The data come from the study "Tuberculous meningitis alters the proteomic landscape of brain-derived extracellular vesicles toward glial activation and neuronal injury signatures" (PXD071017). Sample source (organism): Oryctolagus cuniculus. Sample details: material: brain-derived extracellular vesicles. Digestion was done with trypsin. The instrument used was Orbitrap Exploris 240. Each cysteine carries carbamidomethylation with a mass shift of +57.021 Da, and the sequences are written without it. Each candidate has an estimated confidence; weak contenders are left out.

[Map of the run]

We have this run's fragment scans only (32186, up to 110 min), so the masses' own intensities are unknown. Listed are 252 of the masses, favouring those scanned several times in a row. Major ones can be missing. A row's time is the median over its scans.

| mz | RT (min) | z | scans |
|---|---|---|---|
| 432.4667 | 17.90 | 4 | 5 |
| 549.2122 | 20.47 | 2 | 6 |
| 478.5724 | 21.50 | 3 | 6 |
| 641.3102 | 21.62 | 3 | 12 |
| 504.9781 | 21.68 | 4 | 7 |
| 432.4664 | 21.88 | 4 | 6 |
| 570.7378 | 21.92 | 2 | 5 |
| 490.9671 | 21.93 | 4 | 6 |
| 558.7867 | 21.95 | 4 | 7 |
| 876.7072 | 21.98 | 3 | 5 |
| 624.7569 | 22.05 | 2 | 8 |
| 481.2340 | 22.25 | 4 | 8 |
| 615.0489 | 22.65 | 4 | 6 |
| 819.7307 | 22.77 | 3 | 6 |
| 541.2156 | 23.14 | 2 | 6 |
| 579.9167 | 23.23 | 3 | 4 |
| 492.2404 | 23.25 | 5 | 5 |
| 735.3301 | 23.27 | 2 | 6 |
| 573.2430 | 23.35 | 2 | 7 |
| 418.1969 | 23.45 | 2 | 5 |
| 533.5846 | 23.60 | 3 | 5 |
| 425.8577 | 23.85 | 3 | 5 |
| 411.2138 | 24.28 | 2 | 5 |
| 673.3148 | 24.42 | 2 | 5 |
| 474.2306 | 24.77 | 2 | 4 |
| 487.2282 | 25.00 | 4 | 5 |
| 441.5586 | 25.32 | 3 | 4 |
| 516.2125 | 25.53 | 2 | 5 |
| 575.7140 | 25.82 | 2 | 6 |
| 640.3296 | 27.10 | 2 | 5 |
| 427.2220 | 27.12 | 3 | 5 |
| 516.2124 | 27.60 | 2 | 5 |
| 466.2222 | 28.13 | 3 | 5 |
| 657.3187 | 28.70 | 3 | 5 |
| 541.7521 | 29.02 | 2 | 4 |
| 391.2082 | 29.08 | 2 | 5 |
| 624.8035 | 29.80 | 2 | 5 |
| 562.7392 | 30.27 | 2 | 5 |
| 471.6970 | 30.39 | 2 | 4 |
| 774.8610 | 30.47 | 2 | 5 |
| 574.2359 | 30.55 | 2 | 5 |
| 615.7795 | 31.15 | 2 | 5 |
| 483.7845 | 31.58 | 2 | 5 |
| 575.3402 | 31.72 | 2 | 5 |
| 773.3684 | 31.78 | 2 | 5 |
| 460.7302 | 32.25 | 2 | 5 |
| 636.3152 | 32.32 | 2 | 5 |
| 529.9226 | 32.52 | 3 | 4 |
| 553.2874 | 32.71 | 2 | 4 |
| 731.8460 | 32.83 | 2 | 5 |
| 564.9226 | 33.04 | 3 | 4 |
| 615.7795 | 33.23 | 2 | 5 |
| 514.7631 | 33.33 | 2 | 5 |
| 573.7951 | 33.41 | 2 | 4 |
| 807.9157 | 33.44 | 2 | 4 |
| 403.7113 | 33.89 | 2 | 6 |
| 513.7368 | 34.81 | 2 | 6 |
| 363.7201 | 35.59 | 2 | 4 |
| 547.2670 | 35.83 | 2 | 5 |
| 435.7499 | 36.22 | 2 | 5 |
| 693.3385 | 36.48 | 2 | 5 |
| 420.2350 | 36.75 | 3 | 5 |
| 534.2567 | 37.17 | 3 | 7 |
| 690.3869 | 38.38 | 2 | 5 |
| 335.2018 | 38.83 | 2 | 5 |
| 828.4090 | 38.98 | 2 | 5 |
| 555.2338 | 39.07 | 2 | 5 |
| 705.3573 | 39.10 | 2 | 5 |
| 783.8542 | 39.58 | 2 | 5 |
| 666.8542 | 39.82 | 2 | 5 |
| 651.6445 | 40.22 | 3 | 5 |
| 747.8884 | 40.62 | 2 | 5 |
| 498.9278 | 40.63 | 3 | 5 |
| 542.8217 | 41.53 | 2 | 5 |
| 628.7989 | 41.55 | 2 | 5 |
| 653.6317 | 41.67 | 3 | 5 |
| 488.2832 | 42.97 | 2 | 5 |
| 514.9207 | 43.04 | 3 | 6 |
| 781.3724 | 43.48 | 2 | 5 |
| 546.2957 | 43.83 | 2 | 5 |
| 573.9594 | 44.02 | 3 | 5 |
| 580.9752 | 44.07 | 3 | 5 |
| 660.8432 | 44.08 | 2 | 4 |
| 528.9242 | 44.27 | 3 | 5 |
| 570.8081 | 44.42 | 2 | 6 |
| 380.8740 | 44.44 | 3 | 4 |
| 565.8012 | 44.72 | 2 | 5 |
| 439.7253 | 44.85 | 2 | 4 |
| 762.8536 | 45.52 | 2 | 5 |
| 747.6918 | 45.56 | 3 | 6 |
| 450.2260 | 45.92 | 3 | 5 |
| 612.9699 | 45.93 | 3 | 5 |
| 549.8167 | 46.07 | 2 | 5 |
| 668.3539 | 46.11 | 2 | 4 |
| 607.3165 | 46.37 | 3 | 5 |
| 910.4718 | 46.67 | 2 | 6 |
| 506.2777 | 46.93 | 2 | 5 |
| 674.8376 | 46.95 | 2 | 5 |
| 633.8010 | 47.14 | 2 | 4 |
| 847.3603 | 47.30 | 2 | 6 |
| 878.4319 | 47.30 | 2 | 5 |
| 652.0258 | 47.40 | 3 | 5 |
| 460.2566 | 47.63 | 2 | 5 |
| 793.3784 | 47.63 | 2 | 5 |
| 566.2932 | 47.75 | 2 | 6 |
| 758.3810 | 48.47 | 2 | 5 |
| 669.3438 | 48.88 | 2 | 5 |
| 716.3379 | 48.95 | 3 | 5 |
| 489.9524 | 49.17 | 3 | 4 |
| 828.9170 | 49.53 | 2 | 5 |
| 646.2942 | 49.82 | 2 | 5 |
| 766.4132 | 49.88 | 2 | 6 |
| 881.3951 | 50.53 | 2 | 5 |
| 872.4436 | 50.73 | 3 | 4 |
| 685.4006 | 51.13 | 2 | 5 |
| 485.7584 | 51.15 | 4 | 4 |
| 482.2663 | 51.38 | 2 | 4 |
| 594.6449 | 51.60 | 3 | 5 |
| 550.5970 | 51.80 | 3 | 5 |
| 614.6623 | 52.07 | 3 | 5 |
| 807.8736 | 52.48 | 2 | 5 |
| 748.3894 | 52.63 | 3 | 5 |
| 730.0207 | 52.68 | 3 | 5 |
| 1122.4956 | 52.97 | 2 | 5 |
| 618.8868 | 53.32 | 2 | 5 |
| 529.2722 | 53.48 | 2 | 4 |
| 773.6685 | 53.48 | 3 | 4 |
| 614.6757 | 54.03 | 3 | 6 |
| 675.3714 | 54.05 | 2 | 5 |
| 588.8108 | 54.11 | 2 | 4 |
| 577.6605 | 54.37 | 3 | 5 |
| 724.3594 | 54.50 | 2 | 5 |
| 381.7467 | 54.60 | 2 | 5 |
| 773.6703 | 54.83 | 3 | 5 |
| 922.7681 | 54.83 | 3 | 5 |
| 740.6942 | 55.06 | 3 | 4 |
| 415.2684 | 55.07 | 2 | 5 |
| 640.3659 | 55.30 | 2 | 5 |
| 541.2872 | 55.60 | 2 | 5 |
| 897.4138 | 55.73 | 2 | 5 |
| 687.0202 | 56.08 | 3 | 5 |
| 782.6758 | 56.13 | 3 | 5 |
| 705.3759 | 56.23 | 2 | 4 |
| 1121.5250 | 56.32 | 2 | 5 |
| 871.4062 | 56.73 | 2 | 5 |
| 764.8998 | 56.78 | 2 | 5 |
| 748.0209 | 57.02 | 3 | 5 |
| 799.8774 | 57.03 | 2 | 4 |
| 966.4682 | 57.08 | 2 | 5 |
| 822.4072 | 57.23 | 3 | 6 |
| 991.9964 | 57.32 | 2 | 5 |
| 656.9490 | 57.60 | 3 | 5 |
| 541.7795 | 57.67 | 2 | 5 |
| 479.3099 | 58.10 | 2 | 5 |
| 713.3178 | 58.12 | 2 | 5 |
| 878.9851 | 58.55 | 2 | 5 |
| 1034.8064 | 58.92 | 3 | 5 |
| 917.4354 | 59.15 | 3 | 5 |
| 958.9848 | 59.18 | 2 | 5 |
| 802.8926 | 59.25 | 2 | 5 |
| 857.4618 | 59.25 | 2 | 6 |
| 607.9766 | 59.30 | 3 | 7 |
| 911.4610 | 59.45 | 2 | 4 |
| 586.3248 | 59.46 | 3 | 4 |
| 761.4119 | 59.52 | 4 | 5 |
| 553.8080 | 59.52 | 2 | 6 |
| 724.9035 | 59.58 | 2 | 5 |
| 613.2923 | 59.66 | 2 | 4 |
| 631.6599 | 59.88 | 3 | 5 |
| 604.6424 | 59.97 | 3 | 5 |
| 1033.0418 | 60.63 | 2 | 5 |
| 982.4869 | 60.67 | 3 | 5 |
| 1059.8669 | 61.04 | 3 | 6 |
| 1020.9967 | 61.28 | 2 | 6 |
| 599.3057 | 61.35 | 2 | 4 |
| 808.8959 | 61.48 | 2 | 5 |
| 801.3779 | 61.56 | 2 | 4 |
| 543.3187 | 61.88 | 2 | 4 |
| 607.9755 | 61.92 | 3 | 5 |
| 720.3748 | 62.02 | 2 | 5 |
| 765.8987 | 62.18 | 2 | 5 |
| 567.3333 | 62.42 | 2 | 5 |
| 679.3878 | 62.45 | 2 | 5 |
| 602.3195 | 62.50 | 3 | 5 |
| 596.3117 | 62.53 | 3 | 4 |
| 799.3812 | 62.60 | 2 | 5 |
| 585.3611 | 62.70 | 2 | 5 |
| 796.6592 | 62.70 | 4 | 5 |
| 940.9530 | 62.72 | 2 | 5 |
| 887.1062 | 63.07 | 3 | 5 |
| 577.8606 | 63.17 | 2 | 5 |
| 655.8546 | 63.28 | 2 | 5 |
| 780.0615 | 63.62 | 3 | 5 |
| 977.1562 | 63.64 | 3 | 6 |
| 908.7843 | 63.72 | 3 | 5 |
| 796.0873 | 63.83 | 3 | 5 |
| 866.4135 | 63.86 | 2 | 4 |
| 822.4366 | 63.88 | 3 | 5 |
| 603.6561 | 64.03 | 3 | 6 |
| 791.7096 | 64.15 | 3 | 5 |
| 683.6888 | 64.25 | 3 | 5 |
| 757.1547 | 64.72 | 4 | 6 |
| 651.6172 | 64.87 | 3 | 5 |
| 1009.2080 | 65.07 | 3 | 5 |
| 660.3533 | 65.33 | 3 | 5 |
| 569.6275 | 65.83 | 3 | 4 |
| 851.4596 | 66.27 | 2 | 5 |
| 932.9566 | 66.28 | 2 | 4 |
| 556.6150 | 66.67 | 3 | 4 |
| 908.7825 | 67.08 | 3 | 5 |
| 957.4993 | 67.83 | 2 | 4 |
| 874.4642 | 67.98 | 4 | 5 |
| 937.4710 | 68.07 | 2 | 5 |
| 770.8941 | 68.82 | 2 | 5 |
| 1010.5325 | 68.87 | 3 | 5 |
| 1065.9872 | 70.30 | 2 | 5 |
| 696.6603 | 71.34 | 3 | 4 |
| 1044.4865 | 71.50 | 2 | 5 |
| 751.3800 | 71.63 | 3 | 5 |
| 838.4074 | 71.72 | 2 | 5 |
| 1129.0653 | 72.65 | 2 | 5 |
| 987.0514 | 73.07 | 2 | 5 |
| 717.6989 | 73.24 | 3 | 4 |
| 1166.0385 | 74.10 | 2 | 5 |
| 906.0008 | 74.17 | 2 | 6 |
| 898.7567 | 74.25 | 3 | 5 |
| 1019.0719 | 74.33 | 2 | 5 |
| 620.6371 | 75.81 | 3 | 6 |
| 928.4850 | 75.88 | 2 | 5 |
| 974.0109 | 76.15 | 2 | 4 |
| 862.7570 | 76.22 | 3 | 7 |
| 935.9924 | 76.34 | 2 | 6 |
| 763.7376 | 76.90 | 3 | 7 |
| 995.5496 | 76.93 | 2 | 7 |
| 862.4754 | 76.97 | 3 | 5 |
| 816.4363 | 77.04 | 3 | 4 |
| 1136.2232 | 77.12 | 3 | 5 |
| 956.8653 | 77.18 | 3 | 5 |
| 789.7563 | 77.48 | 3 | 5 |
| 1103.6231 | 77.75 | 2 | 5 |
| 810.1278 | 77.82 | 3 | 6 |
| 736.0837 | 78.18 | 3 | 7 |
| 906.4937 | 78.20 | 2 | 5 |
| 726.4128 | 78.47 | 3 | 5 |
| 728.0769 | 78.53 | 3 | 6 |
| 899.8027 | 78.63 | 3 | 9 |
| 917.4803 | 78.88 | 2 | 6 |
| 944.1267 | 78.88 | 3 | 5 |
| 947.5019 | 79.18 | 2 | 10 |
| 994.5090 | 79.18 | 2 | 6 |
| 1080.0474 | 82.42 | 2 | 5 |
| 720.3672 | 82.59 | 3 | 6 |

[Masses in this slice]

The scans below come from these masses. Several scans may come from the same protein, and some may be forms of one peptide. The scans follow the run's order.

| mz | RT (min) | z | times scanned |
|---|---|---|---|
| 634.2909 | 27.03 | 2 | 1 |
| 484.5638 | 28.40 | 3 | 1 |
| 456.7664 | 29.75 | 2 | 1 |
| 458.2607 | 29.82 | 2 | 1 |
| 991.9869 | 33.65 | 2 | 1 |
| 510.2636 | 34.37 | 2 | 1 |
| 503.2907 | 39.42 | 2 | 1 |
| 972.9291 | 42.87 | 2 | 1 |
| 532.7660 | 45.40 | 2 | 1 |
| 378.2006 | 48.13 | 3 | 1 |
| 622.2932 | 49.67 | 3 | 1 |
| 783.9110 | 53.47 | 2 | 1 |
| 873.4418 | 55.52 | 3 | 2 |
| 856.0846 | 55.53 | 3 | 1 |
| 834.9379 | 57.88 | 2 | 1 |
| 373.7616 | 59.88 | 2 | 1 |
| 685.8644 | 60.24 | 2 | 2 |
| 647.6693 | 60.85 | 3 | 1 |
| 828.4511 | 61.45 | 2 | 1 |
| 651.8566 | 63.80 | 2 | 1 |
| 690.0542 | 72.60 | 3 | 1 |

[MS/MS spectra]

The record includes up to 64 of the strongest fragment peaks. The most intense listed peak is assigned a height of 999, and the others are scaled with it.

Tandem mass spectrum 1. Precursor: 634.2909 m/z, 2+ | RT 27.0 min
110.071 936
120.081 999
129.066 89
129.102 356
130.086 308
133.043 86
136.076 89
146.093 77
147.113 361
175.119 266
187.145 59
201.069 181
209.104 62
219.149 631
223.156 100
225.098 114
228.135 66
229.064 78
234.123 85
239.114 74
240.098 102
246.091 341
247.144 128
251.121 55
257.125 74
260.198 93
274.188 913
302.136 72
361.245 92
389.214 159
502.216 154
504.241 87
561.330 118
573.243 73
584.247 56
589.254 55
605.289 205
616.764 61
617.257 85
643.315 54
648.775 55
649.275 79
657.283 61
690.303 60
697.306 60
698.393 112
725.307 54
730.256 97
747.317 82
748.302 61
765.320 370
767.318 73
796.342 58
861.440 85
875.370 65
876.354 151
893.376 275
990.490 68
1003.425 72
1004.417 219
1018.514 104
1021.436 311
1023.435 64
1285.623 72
Fragment annotation:
m/z 175.119: y1 +R
m/z 274.188: y2 +V
m/z 389.214: y3 +D
m/z 504.241: y4 +D
m/z 605.289: y5 +T
m/z 765.320: y6 +C
m/z 893.376: y7 +Q
m/z 1021.436: y8 +Q
m/z 247.144: b2 +FV
m/z 875.370: y7-H2O
m/z 876.354: y7-NH3
m/z 1003.425: y8-H2O
m/z 1004.417: y8-NH3
m/z 502.216: y8-H2O++
m/z 747.317: b6-NH3
m/z 219.149: a2
m/z 228.135: int. VQ
m/z 257.125: int. QQ
m/z 120.081: imm(F)
m/z 133.043: imm(C(cam))
Call: FVQQCTDDVR
Estimated confidence: 99%
Likely also present: MNFSHGTHEYHAETIK/3 at m/z 634.63, with y1 147.113, b2 246.091, y2 260.198, y3 361.245, y7 861.440, y8 990.490, y11 1285.623

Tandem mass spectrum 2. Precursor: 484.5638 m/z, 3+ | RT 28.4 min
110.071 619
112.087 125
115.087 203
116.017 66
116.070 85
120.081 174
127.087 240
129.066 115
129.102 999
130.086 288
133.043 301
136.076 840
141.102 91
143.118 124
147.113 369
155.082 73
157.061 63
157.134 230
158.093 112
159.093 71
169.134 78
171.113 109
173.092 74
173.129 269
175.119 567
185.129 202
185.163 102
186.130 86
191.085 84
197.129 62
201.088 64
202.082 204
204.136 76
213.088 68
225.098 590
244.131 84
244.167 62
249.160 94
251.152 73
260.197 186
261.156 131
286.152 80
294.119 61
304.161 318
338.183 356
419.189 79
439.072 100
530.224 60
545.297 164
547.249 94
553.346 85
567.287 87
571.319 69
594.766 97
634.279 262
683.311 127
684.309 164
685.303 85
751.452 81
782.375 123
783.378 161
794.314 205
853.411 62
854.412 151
Fragment annotation:
m/z 175.119: y1 +R
m/z 304.161: y2 +E
m/z 419.189: y3 +D
m/z 547.249: y4 +Q
m/z 634.279: y5 +S
m/z 794.314: y6 +C
m/z 545.297: b5
m/z 158.093: y1-NH3
m/z 286.152: y2-H2O
m/z 530.224: y4-NH3
m/z 173.129: a2
m/z 112.087: imm(R-NH3)
m/z 133.043: imm(C(cam))
Call: SIKDTICSQDER
Estimated confidence: 99%

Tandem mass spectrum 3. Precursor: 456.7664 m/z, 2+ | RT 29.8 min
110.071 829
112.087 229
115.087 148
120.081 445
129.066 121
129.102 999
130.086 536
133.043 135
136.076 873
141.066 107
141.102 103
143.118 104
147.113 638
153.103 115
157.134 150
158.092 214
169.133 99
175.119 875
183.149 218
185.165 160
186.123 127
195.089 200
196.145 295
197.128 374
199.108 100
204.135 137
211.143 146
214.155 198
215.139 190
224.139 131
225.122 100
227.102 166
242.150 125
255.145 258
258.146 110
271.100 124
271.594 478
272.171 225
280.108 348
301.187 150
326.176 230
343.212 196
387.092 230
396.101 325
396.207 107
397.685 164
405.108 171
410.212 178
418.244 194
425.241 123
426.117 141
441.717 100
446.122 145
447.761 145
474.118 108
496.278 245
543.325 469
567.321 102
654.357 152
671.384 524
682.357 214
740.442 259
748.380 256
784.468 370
Fragment annotation:
m/z 175.119: y1 +R
m/z 272.171: y2 +P
m/z 343.212: y3 +A
m/z 543.325: y5 +SL
m/z 671.384: y6 +Q
m/z 784.468: y7 +L
m/z 242.150: b2 +QL
m/z 158.092: y1-NH3
m/z 255.145: y2-NH3
m/z 654.357: y6-NH3
m/z 224.139: b2-H2O
m/z 225.122: b2-NH3
m/z 214.155: a2
m/z 447.761: prec-H2O++
m/z 112.087: imm(R-NH3)
Call: QLQSLAPR
Estimated confidence: 99%

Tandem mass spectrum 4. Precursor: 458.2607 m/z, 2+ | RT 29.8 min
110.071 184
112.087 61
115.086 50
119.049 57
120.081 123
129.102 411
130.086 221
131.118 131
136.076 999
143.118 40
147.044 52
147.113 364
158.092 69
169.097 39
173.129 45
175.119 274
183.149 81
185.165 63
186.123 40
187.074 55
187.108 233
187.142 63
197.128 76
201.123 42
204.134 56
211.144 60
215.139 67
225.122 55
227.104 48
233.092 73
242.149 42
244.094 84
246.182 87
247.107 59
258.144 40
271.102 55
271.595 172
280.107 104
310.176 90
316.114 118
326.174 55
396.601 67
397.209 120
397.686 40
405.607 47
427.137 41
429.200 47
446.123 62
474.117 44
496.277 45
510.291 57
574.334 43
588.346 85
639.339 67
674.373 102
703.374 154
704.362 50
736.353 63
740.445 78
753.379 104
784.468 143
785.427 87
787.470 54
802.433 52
Fragment annotation:
m/z 147.113: y1 +K
m/z 246.182: y2 +V
m/z 674.373: y6
m/z 802.433: y7 +Q
m/z 242.149: b2 +LQ
m/z 129.102: y1-H2O
m/z 130.086: y1-NH3
m/z 225.122: b2-NH3
Call: LQDAEIVK
Estimated confidence: 90%
Likely also present: YNELSYK/2 at m/z 458.72, with y2 310.176, y3 397.209, y4 510.291, y5 639.339, y6 753.379

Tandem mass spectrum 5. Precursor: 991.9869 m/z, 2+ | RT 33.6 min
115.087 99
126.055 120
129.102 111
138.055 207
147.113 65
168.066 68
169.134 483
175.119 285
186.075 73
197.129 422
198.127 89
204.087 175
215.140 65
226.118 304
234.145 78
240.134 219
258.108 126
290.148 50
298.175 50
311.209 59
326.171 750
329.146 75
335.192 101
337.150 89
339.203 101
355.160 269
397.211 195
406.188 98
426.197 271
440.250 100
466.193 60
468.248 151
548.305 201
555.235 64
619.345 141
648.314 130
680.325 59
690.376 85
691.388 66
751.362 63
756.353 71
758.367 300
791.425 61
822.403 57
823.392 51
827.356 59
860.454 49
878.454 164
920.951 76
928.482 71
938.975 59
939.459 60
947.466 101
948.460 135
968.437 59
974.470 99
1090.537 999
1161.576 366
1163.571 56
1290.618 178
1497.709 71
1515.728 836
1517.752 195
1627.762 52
Fragment annotation:
m/z 147.113: y1 +K
m/z 234.145: y2 +S
m/z 335.192: y3 +T
m/z 548.305: y6 +GGV
m/z 619.345: y7 +A
m/z 690.376: y8 +A
m/z 791.425: y9 +T
m/z 878.454: y10 +S
m/z 1090.537: y12 +PD
m/z 1161.576: y13 +A
m/z 1290.618: y14 +E
m/z 1515.728: y16 +PQ
m/z 758.367: y16++
m/z 920.951: y19++ +PVE
m/z 240.134: b3 +AAP
m/z 339.203: b4 +V
m/z 468.248: b5 +E
m/z 822.403: b8 +PQE
m/z 129.102: y1-H2O
m/z 860.454: y10-H2O
m/z 1497.709: y16-H2O
m/z 947.466: y20-H2O++
m/z 115.087: a2
m/z 311.209: a4
m/z 440.250: a5
m/z 169.134: int. PV-CO
m/z 197.129: int. PV
m/z 226.118: int. PQ
m/z 258.108: int. QE
m/z 326.171: int. PVE
m/z 329.146: int. QEA
m/z 337.150: int. EPQ-H2O
m/z 355.160: int. EPQ
m/z 397.211: int. APVE
m/z 426.197: int. PQEA
m/z 680.325: int. PVEPQE
Call: AAPVEPQEAPDSTAAGGVTSK
Estimated confidence: 99%

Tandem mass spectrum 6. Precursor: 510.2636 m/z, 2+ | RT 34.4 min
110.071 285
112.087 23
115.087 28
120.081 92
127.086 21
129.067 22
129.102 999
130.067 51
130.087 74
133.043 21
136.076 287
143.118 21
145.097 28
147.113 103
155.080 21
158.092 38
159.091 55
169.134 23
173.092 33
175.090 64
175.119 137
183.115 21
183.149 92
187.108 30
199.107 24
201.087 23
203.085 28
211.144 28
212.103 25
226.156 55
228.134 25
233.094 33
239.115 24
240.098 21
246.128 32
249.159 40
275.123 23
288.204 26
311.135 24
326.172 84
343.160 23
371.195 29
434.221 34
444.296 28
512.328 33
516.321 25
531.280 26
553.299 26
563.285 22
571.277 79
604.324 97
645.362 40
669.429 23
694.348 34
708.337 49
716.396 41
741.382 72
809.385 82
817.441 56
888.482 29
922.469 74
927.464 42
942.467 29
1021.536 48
Fragment annotation:
m/z 175.119: y1 +R
m/z 516.321: y4 +EIV
m/z 645.362: y5 +E
m/z 716.396: y6 +A
m/z 817.441: y7 +T
m/z 888.482: y8 +A
m/z 203.085: b2 +MA
m/z 158.092: y1-NH3
m/z 175.090: a2
m/z 112.087: imm(R-NH3)
Call: MATAEEIVR
Estimated confidence: 90%
Likely also present: LKPKPIDVQVITHHMQR/4 at m/z 510.79, with y3 434.221, y4 571.277, y5 708.337, y6 809.385, y7 922.469, y8 1021.536

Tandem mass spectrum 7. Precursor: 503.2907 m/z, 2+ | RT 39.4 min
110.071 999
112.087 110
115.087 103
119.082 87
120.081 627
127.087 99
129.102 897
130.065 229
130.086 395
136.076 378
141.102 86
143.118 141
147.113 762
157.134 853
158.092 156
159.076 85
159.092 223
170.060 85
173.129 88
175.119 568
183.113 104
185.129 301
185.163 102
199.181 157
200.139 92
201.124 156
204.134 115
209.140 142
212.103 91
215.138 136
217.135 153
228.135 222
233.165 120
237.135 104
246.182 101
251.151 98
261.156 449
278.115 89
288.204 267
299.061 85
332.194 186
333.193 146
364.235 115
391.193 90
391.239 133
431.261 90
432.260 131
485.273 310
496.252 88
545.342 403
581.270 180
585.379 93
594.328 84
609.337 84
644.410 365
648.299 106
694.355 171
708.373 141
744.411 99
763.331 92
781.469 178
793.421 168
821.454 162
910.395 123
Fragment annotation:
m/z 147.113: y1 +K
m/z 261.156: y2 +N
m/z 332.194: y3 +A
m/z 431.261: y4 +V
m/z 594.328: y5 +Y
m/z 708.373: y6 +N
m/z 821.454: y7 +L
m/z 185.129: b2 +AI
m/z 129.102: y1-H2O
m/z 130.086: y1-NH3
m/z 157.134: a2
m/z 136.076: imm(Y)
Call: AILNYVANK
Estimated confidence: 99%

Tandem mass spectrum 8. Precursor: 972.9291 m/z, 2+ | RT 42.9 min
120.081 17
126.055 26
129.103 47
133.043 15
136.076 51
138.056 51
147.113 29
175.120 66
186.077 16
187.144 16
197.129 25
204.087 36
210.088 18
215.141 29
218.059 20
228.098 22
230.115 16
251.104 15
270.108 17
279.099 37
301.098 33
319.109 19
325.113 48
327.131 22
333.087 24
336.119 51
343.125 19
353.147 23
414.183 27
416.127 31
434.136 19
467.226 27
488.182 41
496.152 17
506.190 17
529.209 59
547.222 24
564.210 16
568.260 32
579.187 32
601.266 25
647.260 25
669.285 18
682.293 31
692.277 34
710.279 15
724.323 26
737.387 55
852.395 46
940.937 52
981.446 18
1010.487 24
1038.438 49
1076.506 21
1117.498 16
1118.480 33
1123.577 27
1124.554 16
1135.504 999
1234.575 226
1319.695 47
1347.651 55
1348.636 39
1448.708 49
Fragment annotation:
m/z 175.120: y1 +R
m/z 467.226: y3 +YE
m/z 724.323: y6 +GAE
m/z 852.395: y7 +Q
m/z 981.446: y8 +E
m/z 1038.438: y9 +G
m/z 1135.504: y10 +P
m/z 568.260: y10++
m/z 1234.575: y11 +V
m/z 1347.651: y12 +I
m/z 1448.708: y13 +T
m/z 279.099: b2 +YD
m/z 336.119: b3 +G
m/z 496.152: b4 +C
m/z 710.279: b6 +TI
m/z 1117.498: y10-H2O
m/z 1118.480: y10-NH3
m/z 579.187: b5-H2O
m/z 692.277: b6-H2O
m/z 251.104: a2
m/z 682.293: a6
m/z 187.144: int. TI-CO
m/z 197.129: int. VP
m/z 215.141: int. TI
m/z 218.059: int. GC
m/z 301.098: int. GCT-H2O
m/z 319.109: int. GCT
m/z 333.087: int. DGC
m/z 434.136: int. DGCT
m/z 133.043: imm(C(cam))
m/z 136.076: imm(Y)
Call: YDGCTIVPGEQGAEYER selected as M+1
Estimated confidence: 99%

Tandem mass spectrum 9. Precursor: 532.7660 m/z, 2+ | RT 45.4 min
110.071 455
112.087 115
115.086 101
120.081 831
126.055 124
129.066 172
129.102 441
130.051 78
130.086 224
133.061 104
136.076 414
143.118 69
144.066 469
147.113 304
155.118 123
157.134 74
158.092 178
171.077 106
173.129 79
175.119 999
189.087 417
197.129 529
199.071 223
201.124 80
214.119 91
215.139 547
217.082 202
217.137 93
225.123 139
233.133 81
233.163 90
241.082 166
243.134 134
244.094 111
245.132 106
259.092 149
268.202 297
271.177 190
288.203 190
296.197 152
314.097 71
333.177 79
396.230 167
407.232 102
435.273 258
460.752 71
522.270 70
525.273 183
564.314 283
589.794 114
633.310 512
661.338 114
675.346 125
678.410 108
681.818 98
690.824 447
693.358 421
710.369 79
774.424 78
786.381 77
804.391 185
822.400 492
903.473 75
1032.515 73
Fragment annotation:
m/z 175.119: y1 +R
m/z 288.203: y2 +I
m/z 435.273: y3 +F
m/z 564.314: y4 +E
m/z 693.358: y5 +E
m/z 822.400: y6 +E
m/z 243.134: b2 +EL
m/z 158.092: y1-NH3
m/z 271.177: y2-NH3
m/z 675.346: y5-H2O
m/z 804.391: y6-H2O
m/z 225.123: b2-H2O
m/z 215.139: a2
m/z 112.087: imm(R-NH3)
m/z 120.081: imm(F)
Call: ELEEEFIR
Estimated confidence: 99%

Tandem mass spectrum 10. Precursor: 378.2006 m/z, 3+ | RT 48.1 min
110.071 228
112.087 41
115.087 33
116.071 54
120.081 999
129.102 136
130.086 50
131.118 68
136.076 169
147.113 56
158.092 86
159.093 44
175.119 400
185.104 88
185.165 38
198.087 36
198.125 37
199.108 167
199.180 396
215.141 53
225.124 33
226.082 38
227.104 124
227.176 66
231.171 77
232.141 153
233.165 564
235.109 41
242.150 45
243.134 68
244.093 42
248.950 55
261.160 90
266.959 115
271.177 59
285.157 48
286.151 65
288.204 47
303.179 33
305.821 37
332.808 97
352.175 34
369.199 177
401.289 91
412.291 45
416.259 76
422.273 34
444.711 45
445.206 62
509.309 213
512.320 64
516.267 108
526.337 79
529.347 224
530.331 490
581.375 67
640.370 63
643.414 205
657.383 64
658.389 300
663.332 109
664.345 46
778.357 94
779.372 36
Fragment annotation:
m/z 175.119: y1 +R
m/z 232.141: y2 +G
m/z 369.199: y3 +H
m/z 185.104: y3++
m/z 516.267: y4 +F
m/z 663.332: y5 +F
m/z 778.357: y6 +D
m/z 227.176: b2 +LL
m/z 158.092: y1-NH3
m/z 352.175: y3-NH3
m/z 444.711: y7-H2O++
m/z 445.206: y7-NH3++
m/z 199.180: a2
m/z 110.071: imm(H)
m/z 112.087: imm(R-NH3)
m/z 120.081: imm(F)
Call: LLQDFFHGR
Estimated confidence: 99%

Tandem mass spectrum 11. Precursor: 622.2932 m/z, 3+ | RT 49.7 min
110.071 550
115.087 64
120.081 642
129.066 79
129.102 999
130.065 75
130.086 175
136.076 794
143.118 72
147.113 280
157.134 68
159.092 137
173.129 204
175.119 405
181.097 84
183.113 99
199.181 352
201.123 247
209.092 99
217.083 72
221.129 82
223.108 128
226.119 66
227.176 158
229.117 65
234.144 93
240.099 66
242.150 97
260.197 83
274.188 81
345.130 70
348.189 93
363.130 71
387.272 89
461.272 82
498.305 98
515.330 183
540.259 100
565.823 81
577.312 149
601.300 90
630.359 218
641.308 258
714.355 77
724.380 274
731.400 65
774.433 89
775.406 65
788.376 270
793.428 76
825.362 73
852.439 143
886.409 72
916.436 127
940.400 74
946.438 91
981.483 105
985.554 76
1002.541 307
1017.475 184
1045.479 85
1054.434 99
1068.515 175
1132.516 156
Fragment annotation:
m/z 175.119: y1 +R
m/z 274.188: y2 +V
m/z 387.272: y3 +L
m/z 515.330: y4 +Q
m/z 630.359: y5 +D
m/z 793.428: y6 +Y
m/z 498.305: y4-NH3
m/z 775.406: y6-H2O
m/z 209.092: b2-H2O
m/z 825.362: b7-H2O
m/z 940.400: b8-H2O
m/z 1054.434: b9-H2O
m/z 110.071: imm(H)
m/z 120.081: imm(F)
m/z 136.076: imm(Y)
Call: EPFFHGQDNYDQLVR
Estimated confidence: 90%

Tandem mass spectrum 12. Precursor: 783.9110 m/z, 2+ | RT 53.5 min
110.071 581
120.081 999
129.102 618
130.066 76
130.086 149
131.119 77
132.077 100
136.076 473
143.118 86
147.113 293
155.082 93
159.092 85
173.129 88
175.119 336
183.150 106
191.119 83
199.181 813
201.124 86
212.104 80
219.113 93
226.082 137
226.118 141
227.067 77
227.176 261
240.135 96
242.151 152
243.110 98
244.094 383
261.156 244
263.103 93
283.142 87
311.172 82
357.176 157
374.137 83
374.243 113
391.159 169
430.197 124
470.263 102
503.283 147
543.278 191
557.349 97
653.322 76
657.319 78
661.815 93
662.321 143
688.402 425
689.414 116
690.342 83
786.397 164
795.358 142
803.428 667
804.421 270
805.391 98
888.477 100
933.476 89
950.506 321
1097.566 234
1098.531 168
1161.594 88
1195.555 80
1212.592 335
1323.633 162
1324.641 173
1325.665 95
Fragment annotation:
m/z 147.113: y1 +K
m/z 803.428: y7
m/z 1097.566: y9 +FF
m/z 1212.592: y10 +D
m/z 227.176: b2 +LL
m/z 470.263: b4 +QD
m/z 129.102: y1-H2O
m/z 130.086: y1-NH3
m/z 786.397: y7-NH3
m/z 933.476: y8-NH3
m/z 1323.633: y11-NH3
m/z 662.321: y11-NH3++
m/z 199.181: a2
m/z 357.176: int. LQD
m/z 391.159: int. QDF
m/z 120.081: imm(F)
m/z 1324.641: y11-NH3 isotope
Call: LLQDFFNGKELDK
Estimated confidence: 99%

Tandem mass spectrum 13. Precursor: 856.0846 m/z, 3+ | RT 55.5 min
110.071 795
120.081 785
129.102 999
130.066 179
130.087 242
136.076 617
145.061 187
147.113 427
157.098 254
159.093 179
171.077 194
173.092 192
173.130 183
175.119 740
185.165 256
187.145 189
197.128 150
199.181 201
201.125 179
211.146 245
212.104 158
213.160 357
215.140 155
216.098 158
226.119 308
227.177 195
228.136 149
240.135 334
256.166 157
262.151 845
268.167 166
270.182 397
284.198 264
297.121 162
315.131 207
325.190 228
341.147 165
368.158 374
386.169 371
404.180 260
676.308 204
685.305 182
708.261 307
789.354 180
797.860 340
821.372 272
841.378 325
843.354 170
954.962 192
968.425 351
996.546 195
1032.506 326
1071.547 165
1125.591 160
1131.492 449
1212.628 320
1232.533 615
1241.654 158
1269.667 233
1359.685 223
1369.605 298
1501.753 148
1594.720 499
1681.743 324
Fragment annotation:
m/z 175.119: y1 +R
m/z 262.151: y2 +S
m/z 821.372: y7
m/z 968.425: y8 +F
m/z 1131.492: y9 +Y
m/z 1232.533: y10 +T
m/z 1369.605: y11 +H
m/z 685.305: y11++
m/z 1594.720: y13 +PQ
m/z 797.860: y13++
m/z 1681.743: y14 +S
m/z 841.378: y14++
m/z 1032.506: y18++
m/z 145.061: b2 +SG
m/z 404.180: b5 +STA
m/z 676.308: y11-H2O++
m/z 789.354: y13-NH3++
m/z 315.131: b4-H2O
m/z 386.169: b5-H2O
m/z 129.102: int. VG-CO
m/z 157.098: int. VG
m/z 173.092: int. TA
m/z 173.130: int. IS-CO
m/z 185.165: int. VL-CO
m/z 199.181: int. LI-CO
m/z 201.125: int. IS
m/z 213.160: int. VL
m/z 226.119: int. PQ
m/z 227.177: int. LI
m/z 228.136: int. IN
m/z 256.166: int. VGV
m/z 270.182: int. GVL
m/z 110.071: imm(H)
m/z 120.081: imm(F)
m/z 136.076: imm(Y)
Call: SGSTAVGVLISPQHTYFINCGDSR
Estimated confidence: 99%

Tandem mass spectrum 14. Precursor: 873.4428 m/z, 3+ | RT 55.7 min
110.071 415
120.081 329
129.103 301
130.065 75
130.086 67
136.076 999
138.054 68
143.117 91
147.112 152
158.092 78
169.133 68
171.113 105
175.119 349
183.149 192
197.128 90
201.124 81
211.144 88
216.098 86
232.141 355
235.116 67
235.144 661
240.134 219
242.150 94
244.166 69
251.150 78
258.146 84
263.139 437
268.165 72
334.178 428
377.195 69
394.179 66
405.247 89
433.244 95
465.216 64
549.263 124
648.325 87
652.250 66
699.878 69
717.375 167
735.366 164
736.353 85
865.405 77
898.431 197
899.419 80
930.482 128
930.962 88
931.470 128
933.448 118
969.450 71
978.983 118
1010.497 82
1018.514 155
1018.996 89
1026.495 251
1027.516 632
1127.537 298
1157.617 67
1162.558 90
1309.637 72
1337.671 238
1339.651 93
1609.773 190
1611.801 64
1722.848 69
Fragment annotation:
m/z 175.119: y1 +R
m/z 232.141: y2 +G
m/z 549.263: y5 +TTD
m/z 648.325: y6 +V
m/z 735.366: y7 +S
m/z 898.431: y8 +Y
m/z 969.450: y9 +A
m/z 1026.495: y10 +G
m/z 1127.537: y11 +T
m/z 1337.671: y13 +PL
m/z 1609.773: y16 +GSQ
m/z 1722.848: y17 +I
m/z 930.482: y18++ +H
m/z 978.983: y19++ +P
m/z 1027.516: y20++ +P
m/z 263.139: b2 +YV
m/z 334.178: b3 +A
m/z 433.244: b4 +V
m/z 158.092: y1-NH3
m/z 216.098: y4-NH3++
m/z 1018.514: y20-H2O++
m/z 1018.996: y20-NH3++
m/z 933.448: b18-NH3++
m/z 235.144: a2
m/z 405.247: a4
m/z 143.117: int. VA-CO
m/z 171.113: int. VA
m/z 183.149: int. PL-CO
m/z 201.124: int. VT
m/z 211.144: int. PL
m/z 240.134: int. IGS-H2O
m/z 251.150: int. HI
m/z 258.146: int. IGS
m/z 110.071: imm(H)
m/z 136.076: imm(Y)
Call: YVAVMPPHIGSQPLTGAYSVTTDGR selected as M+1
Estimated confidence: 99%

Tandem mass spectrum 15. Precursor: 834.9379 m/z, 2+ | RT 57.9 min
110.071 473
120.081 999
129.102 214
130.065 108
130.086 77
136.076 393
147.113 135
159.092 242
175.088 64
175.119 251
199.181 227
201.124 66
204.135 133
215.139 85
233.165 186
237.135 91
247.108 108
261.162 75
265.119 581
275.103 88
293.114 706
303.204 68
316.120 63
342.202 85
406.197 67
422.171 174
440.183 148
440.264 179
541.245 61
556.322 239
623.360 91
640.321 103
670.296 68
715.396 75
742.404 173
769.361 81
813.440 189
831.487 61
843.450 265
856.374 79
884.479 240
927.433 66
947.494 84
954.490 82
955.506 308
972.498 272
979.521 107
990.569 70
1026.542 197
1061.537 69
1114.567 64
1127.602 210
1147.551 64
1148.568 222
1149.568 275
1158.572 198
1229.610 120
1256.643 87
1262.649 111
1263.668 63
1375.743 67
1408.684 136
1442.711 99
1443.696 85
Fragment annotation:
m/z 175.119: y1 +R
m/z 556.322: y5
m/z 742.404: y6 +W
m/z 813.440: y7 +A
m/z 884.479: y8 +A
m/z 955.506: y9 +A
m/z 1026.542: y10 +A
m/z 1127.602: y11 +T
m/z 1256.643: y12 +E
m/z 1442.711: y14 +DA
m/z 342.202: b3 +LID
m/z 199.181: a2
m/z 159.092: imm(W)
Call: LIDAETAAAAWPNVAR
Estimated confidence: 99%

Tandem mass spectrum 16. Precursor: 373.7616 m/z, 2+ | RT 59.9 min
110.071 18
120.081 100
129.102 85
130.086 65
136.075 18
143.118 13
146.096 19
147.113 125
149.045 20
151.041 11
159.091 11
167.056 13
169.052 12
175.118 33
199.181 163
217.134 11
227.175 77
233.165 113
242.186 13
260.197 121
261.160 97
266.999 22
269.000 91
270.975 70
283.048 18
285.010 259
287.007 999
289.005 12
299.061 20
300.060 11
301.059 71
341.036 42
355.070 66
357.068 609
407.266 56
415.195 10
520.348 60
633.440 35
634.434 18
Fragment annotation: none
Call: no reliable match

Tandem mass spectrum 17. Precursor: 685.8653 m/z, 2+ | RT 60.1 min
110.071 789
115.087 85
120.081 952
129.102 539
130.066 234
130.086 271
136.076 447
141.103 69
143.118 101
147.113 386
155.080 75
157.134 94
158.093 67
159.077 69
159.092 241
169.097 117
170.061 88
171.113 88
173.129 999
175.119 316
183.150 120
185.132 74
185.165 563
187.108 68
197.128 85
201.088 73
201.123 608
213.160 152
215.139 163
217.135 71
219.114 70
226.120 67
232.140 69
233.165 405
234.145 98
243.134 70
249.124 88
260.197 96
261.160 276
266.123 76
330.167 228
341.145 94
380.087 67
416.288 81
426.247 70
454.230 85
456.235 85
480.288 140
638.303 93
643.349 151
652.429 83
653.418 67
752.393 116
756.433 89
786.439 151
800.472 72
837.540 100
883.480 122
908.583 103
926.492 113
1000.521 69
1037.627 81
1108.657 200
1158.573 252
Fragment annotation:
m/z 147.113: y1 +K
m/z 260.197: y2 +L
m/z 480.288: y4 +GY
m/z 643.349: y5 +Y
m/z 756.433: y6 +L
m/z 1158.573: y10
m/z 213.160: b2 +VL
m/z 129.102: y1-H2O
m/z 130.086: y1-NH3
m/z 185.165: a2
m/z 136.076: imm(Y)
Call: VLGTDELYGYLK
Estimated confidence: 99%

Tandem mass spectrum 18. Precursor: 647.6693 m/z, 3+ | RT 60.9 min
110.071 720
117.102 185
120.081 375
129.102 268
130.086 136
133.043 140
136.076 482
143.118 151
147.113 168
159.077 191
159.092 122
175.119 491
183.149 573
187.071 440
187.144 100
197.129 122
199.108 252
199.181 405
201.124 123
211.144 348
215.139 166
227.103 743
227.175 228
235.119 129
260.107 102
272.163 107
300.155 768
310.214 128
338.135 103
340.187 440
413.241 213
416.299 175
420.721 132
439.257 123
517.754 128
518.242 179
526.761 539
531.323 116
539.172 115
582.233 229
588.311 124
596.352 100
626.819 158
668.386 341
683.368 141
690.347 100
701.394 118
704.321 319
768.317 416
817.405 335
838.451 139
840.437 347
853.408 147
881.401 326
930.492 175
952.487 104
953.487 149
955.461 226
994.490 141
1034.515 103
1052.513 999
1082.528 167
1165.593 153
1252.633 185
Fragment annotation:
m/z 175.119: y1 +R
m/z 588.311: y5
m/z 701.394: y6 +L
m/z 838.451: y7 +H
m/z 953.487: y8 +D
m/z 1082.528: y9 +E
m/z 1252.633: y11 +GL
m/z 626.819: y11++
m/z 683.368: y12++ +L
m/z 260.107: b2 +VC
m/z 110.071: imm(H)
m/z 133.043: imm(C(cam))
Call: VCTTLLGLEDHLNALDR selected as M+1
Estimated confidence: 99%

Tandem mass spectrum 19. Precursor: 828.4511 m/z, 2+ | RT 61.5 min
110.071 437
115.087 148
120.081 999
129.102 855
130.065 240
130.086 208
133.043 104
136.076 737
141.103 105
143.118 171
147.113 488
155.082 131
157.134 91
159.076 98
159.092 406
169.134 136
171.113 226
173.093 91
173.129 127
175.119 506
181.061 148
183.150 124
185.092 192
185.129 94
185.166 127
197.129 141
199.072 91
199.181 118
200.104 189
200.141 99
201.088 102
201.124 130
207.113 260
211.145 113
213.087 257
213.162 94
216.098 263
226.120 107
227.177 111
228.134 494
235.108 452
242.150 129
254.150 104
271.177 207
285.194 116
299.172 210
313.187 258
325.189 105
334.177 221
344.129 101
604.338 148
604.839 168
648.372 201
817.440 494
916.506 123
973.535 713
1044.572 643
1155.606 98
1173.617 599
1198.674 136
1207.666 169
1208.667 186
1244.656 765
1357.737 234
Fragment annotation:
m/z 175.119: y1 +R
m/z 817.440: y7
m/z 916.506: y8 +V
m/z 973.535: y9 +G
m/z 1044.572: y10 +A
m/z 1173.617: y11 +E
m/z 1244.656: y12 +A
m/z 1357.737: y13 +L
m/z 171.113: b2 +VA
m/z 228.134: b3 +G
m/z 299.172: b4 +A
m/z 1155.606: y11-H2O
m/z 143.118: a2
m/z 200.141: a3
m/z 271.177: a4
m/z 200.104: int. AGA
m/z 242.150: int. GAL
m/z 313.187: int. AGAL
Call: VAGALAEAGVGLEEITR
Estimated confidence: 99%

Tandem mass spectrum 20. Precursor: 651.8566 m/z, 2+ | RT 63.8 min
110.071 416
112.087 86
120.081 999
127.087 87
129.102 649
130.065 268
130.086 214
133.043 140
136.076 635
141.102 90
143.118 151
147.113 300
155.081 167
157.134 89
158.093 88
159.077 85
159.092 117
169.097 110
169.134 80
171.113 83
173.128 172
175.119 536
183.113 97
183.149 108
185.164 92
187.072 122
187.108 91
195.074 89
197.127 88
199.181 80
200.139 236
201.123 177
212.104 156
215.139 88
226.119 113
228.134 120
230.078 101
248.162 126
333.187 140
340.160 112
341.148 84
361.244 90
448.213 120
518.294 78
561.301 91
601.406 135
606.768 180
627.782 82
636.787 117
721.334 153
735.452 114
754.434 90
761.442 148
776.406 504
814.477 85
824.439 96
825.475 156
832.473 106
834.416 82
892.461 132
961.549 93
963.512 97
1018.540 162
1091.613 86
Fragment annotation:
m/z 147.113: y1 +K
m/z 248.162: y2 +T
m/z 361.244: y3 +L
m/z 735.452: y6 +FQV
m/z 1091.613: y10
m/z 212.104: b2 +NP
m/z 340.160: b4 +GA
m/z 129.102: y1-H2O
m/z 130.086: y1-NH3
m/z 195.074: b2-NH3
m/z 226.119: int. PGA
m/z 341.148: int. PGAD
m/z 120.081: imm(F)
Call: NPGADLFQVLTK
Estimated confidence: 99%

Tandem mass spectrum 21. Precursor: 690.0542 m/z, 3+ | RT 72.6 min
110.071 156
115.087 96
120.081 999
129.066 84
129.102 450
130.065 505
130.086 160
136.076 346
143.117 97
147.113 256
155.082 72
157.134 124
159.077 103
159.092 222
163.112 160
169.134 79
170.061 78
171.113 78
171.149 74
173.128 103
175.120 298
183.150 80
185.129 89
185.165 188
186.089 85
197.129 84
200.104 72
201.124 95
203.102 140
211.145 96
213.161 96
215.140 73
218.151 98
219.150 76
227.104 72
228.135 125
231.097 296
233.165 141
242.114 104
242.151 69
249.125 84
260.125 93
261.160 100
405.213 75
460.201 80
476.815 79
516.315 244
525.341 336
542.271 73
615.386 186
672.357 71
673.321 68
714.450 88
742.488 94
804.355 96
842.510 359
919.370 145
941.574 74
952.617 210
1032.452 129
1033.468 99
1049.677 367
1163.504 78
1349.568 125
Fragment annotation:
m/z 147.113: y1 +K
m/z 218.151: y2 +A
m/z 516.315: y5 +GQI
m/z 615.386: y6 +V
m/z 714.450: y7 +V
m/z 842.510: y9 +GA
m/z 941.574: y10 +V
m/z 460.201: b5
m/z 672.357: b7 +LV
m/z 129.102: y1-H2O
m/z 130.086: y1-NH3
m/z 201.124: y2-NH3
Call: SGDTVLVNAAAGAVGAVVGQIAK
Estimated confidence: 90%
Likely also present: TGTFVVIDAMLDMMHTER/3 at m/z 689.66, with b2 159.077, y1 175.120, b3 260.125, y4 542.271, y6 804.355, y9 1163.504, y11 1349.568

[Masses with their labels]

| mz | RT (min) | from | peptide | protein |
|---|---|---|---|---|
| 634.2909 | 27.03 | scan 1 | FVQQCTDDVR | Coactosin-like protein (G1T823) |
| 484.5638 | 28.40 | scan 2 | SIKDTICSQDER | CORO1C |
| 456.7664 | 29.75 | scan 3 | QLQSLAPR | PLD3 |
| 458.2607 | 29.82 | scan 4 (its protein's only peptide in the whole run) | LQDAEIVK | S100A6 (rests on one peptide) |
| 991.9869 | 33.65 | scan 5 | AAPVEPQEAPDSTAAGGVTSK | TKFC |
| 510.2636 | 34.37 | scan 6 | MATAEEIVR | TKFC |
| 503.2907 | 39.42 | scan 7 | AILNYVANK | GSTA5 |
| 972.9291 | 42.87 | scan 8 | YDGCTIVPGEQGAEYER selected as M+1 | Coactosin-like protein (G1T823) |
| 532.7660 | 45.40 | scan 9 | ELEEEFIR | Coactosin-like protein (G1T823) |
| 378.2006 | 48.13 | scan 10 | LLQDFFHGR | a variant or close relative of HSPA8 |
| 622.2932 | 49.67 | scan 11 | EPFFHGQDNYDQLVR | CSNK2A2 |
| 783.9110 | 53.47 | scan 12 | LLQDFFNGKELDK | HSPA8 (or a close relative) |
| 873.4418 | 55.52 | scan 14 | YVAVMPPHIGSQPLTGAYSVTTDGR selected as M+1 | BLVRB |
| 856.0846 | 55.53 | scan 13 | SGSTAVGVLISPQHTYFINCGDSR | PPM1A |
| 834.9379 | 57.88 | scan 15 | LIDAETAAAAWPNVAR | TKFC |
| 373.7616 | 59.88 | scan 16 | not assigned | - |
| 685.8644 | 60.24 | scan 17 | VLGTDELYGYLK | CSNK2A2 |
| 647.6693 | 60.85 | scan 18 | VCTTLLGLEDHLNALDR selected as M+1 | TKFC |
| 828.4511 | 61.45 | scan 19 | VAGALAEAGVGLEEITR | TKFC |
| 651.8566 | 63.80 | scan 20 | NPGADLFQVLTK | TKFC |
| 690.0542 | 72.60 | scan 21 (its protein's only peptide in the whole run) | SGDTVLVNAAAGAVGAVVGQIAK | PTGR1 (rests on one peptide) |

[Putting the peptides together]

- Scans 1, 8 and 9: 3 peptides of Coactosin-like protein (G1T823). These scans cover residues 129-155 and 217-224 of its 240 residues.
- Scans 5, 6, 15, 18, 19 and 20: 6 peptides of Triokinase/FMN cyclase (TKFC, G1SFW1). These scans cover residues 163-179, 231-239, 326-341, 352-372, 381-397 and 511-522 of its 578 residues.
- Scans 10 and 12: 2 peptides of CXADR-like membrane protein (HSPA8, A0A5F9C6Y7) or of its close relatives.
- Scans 11 and 17: 2 peptides of Casein kinase II subunit alpha (CSNK2A2, G1SN56). These scans cover residues 178-192 and 196-207 of its 297 residues.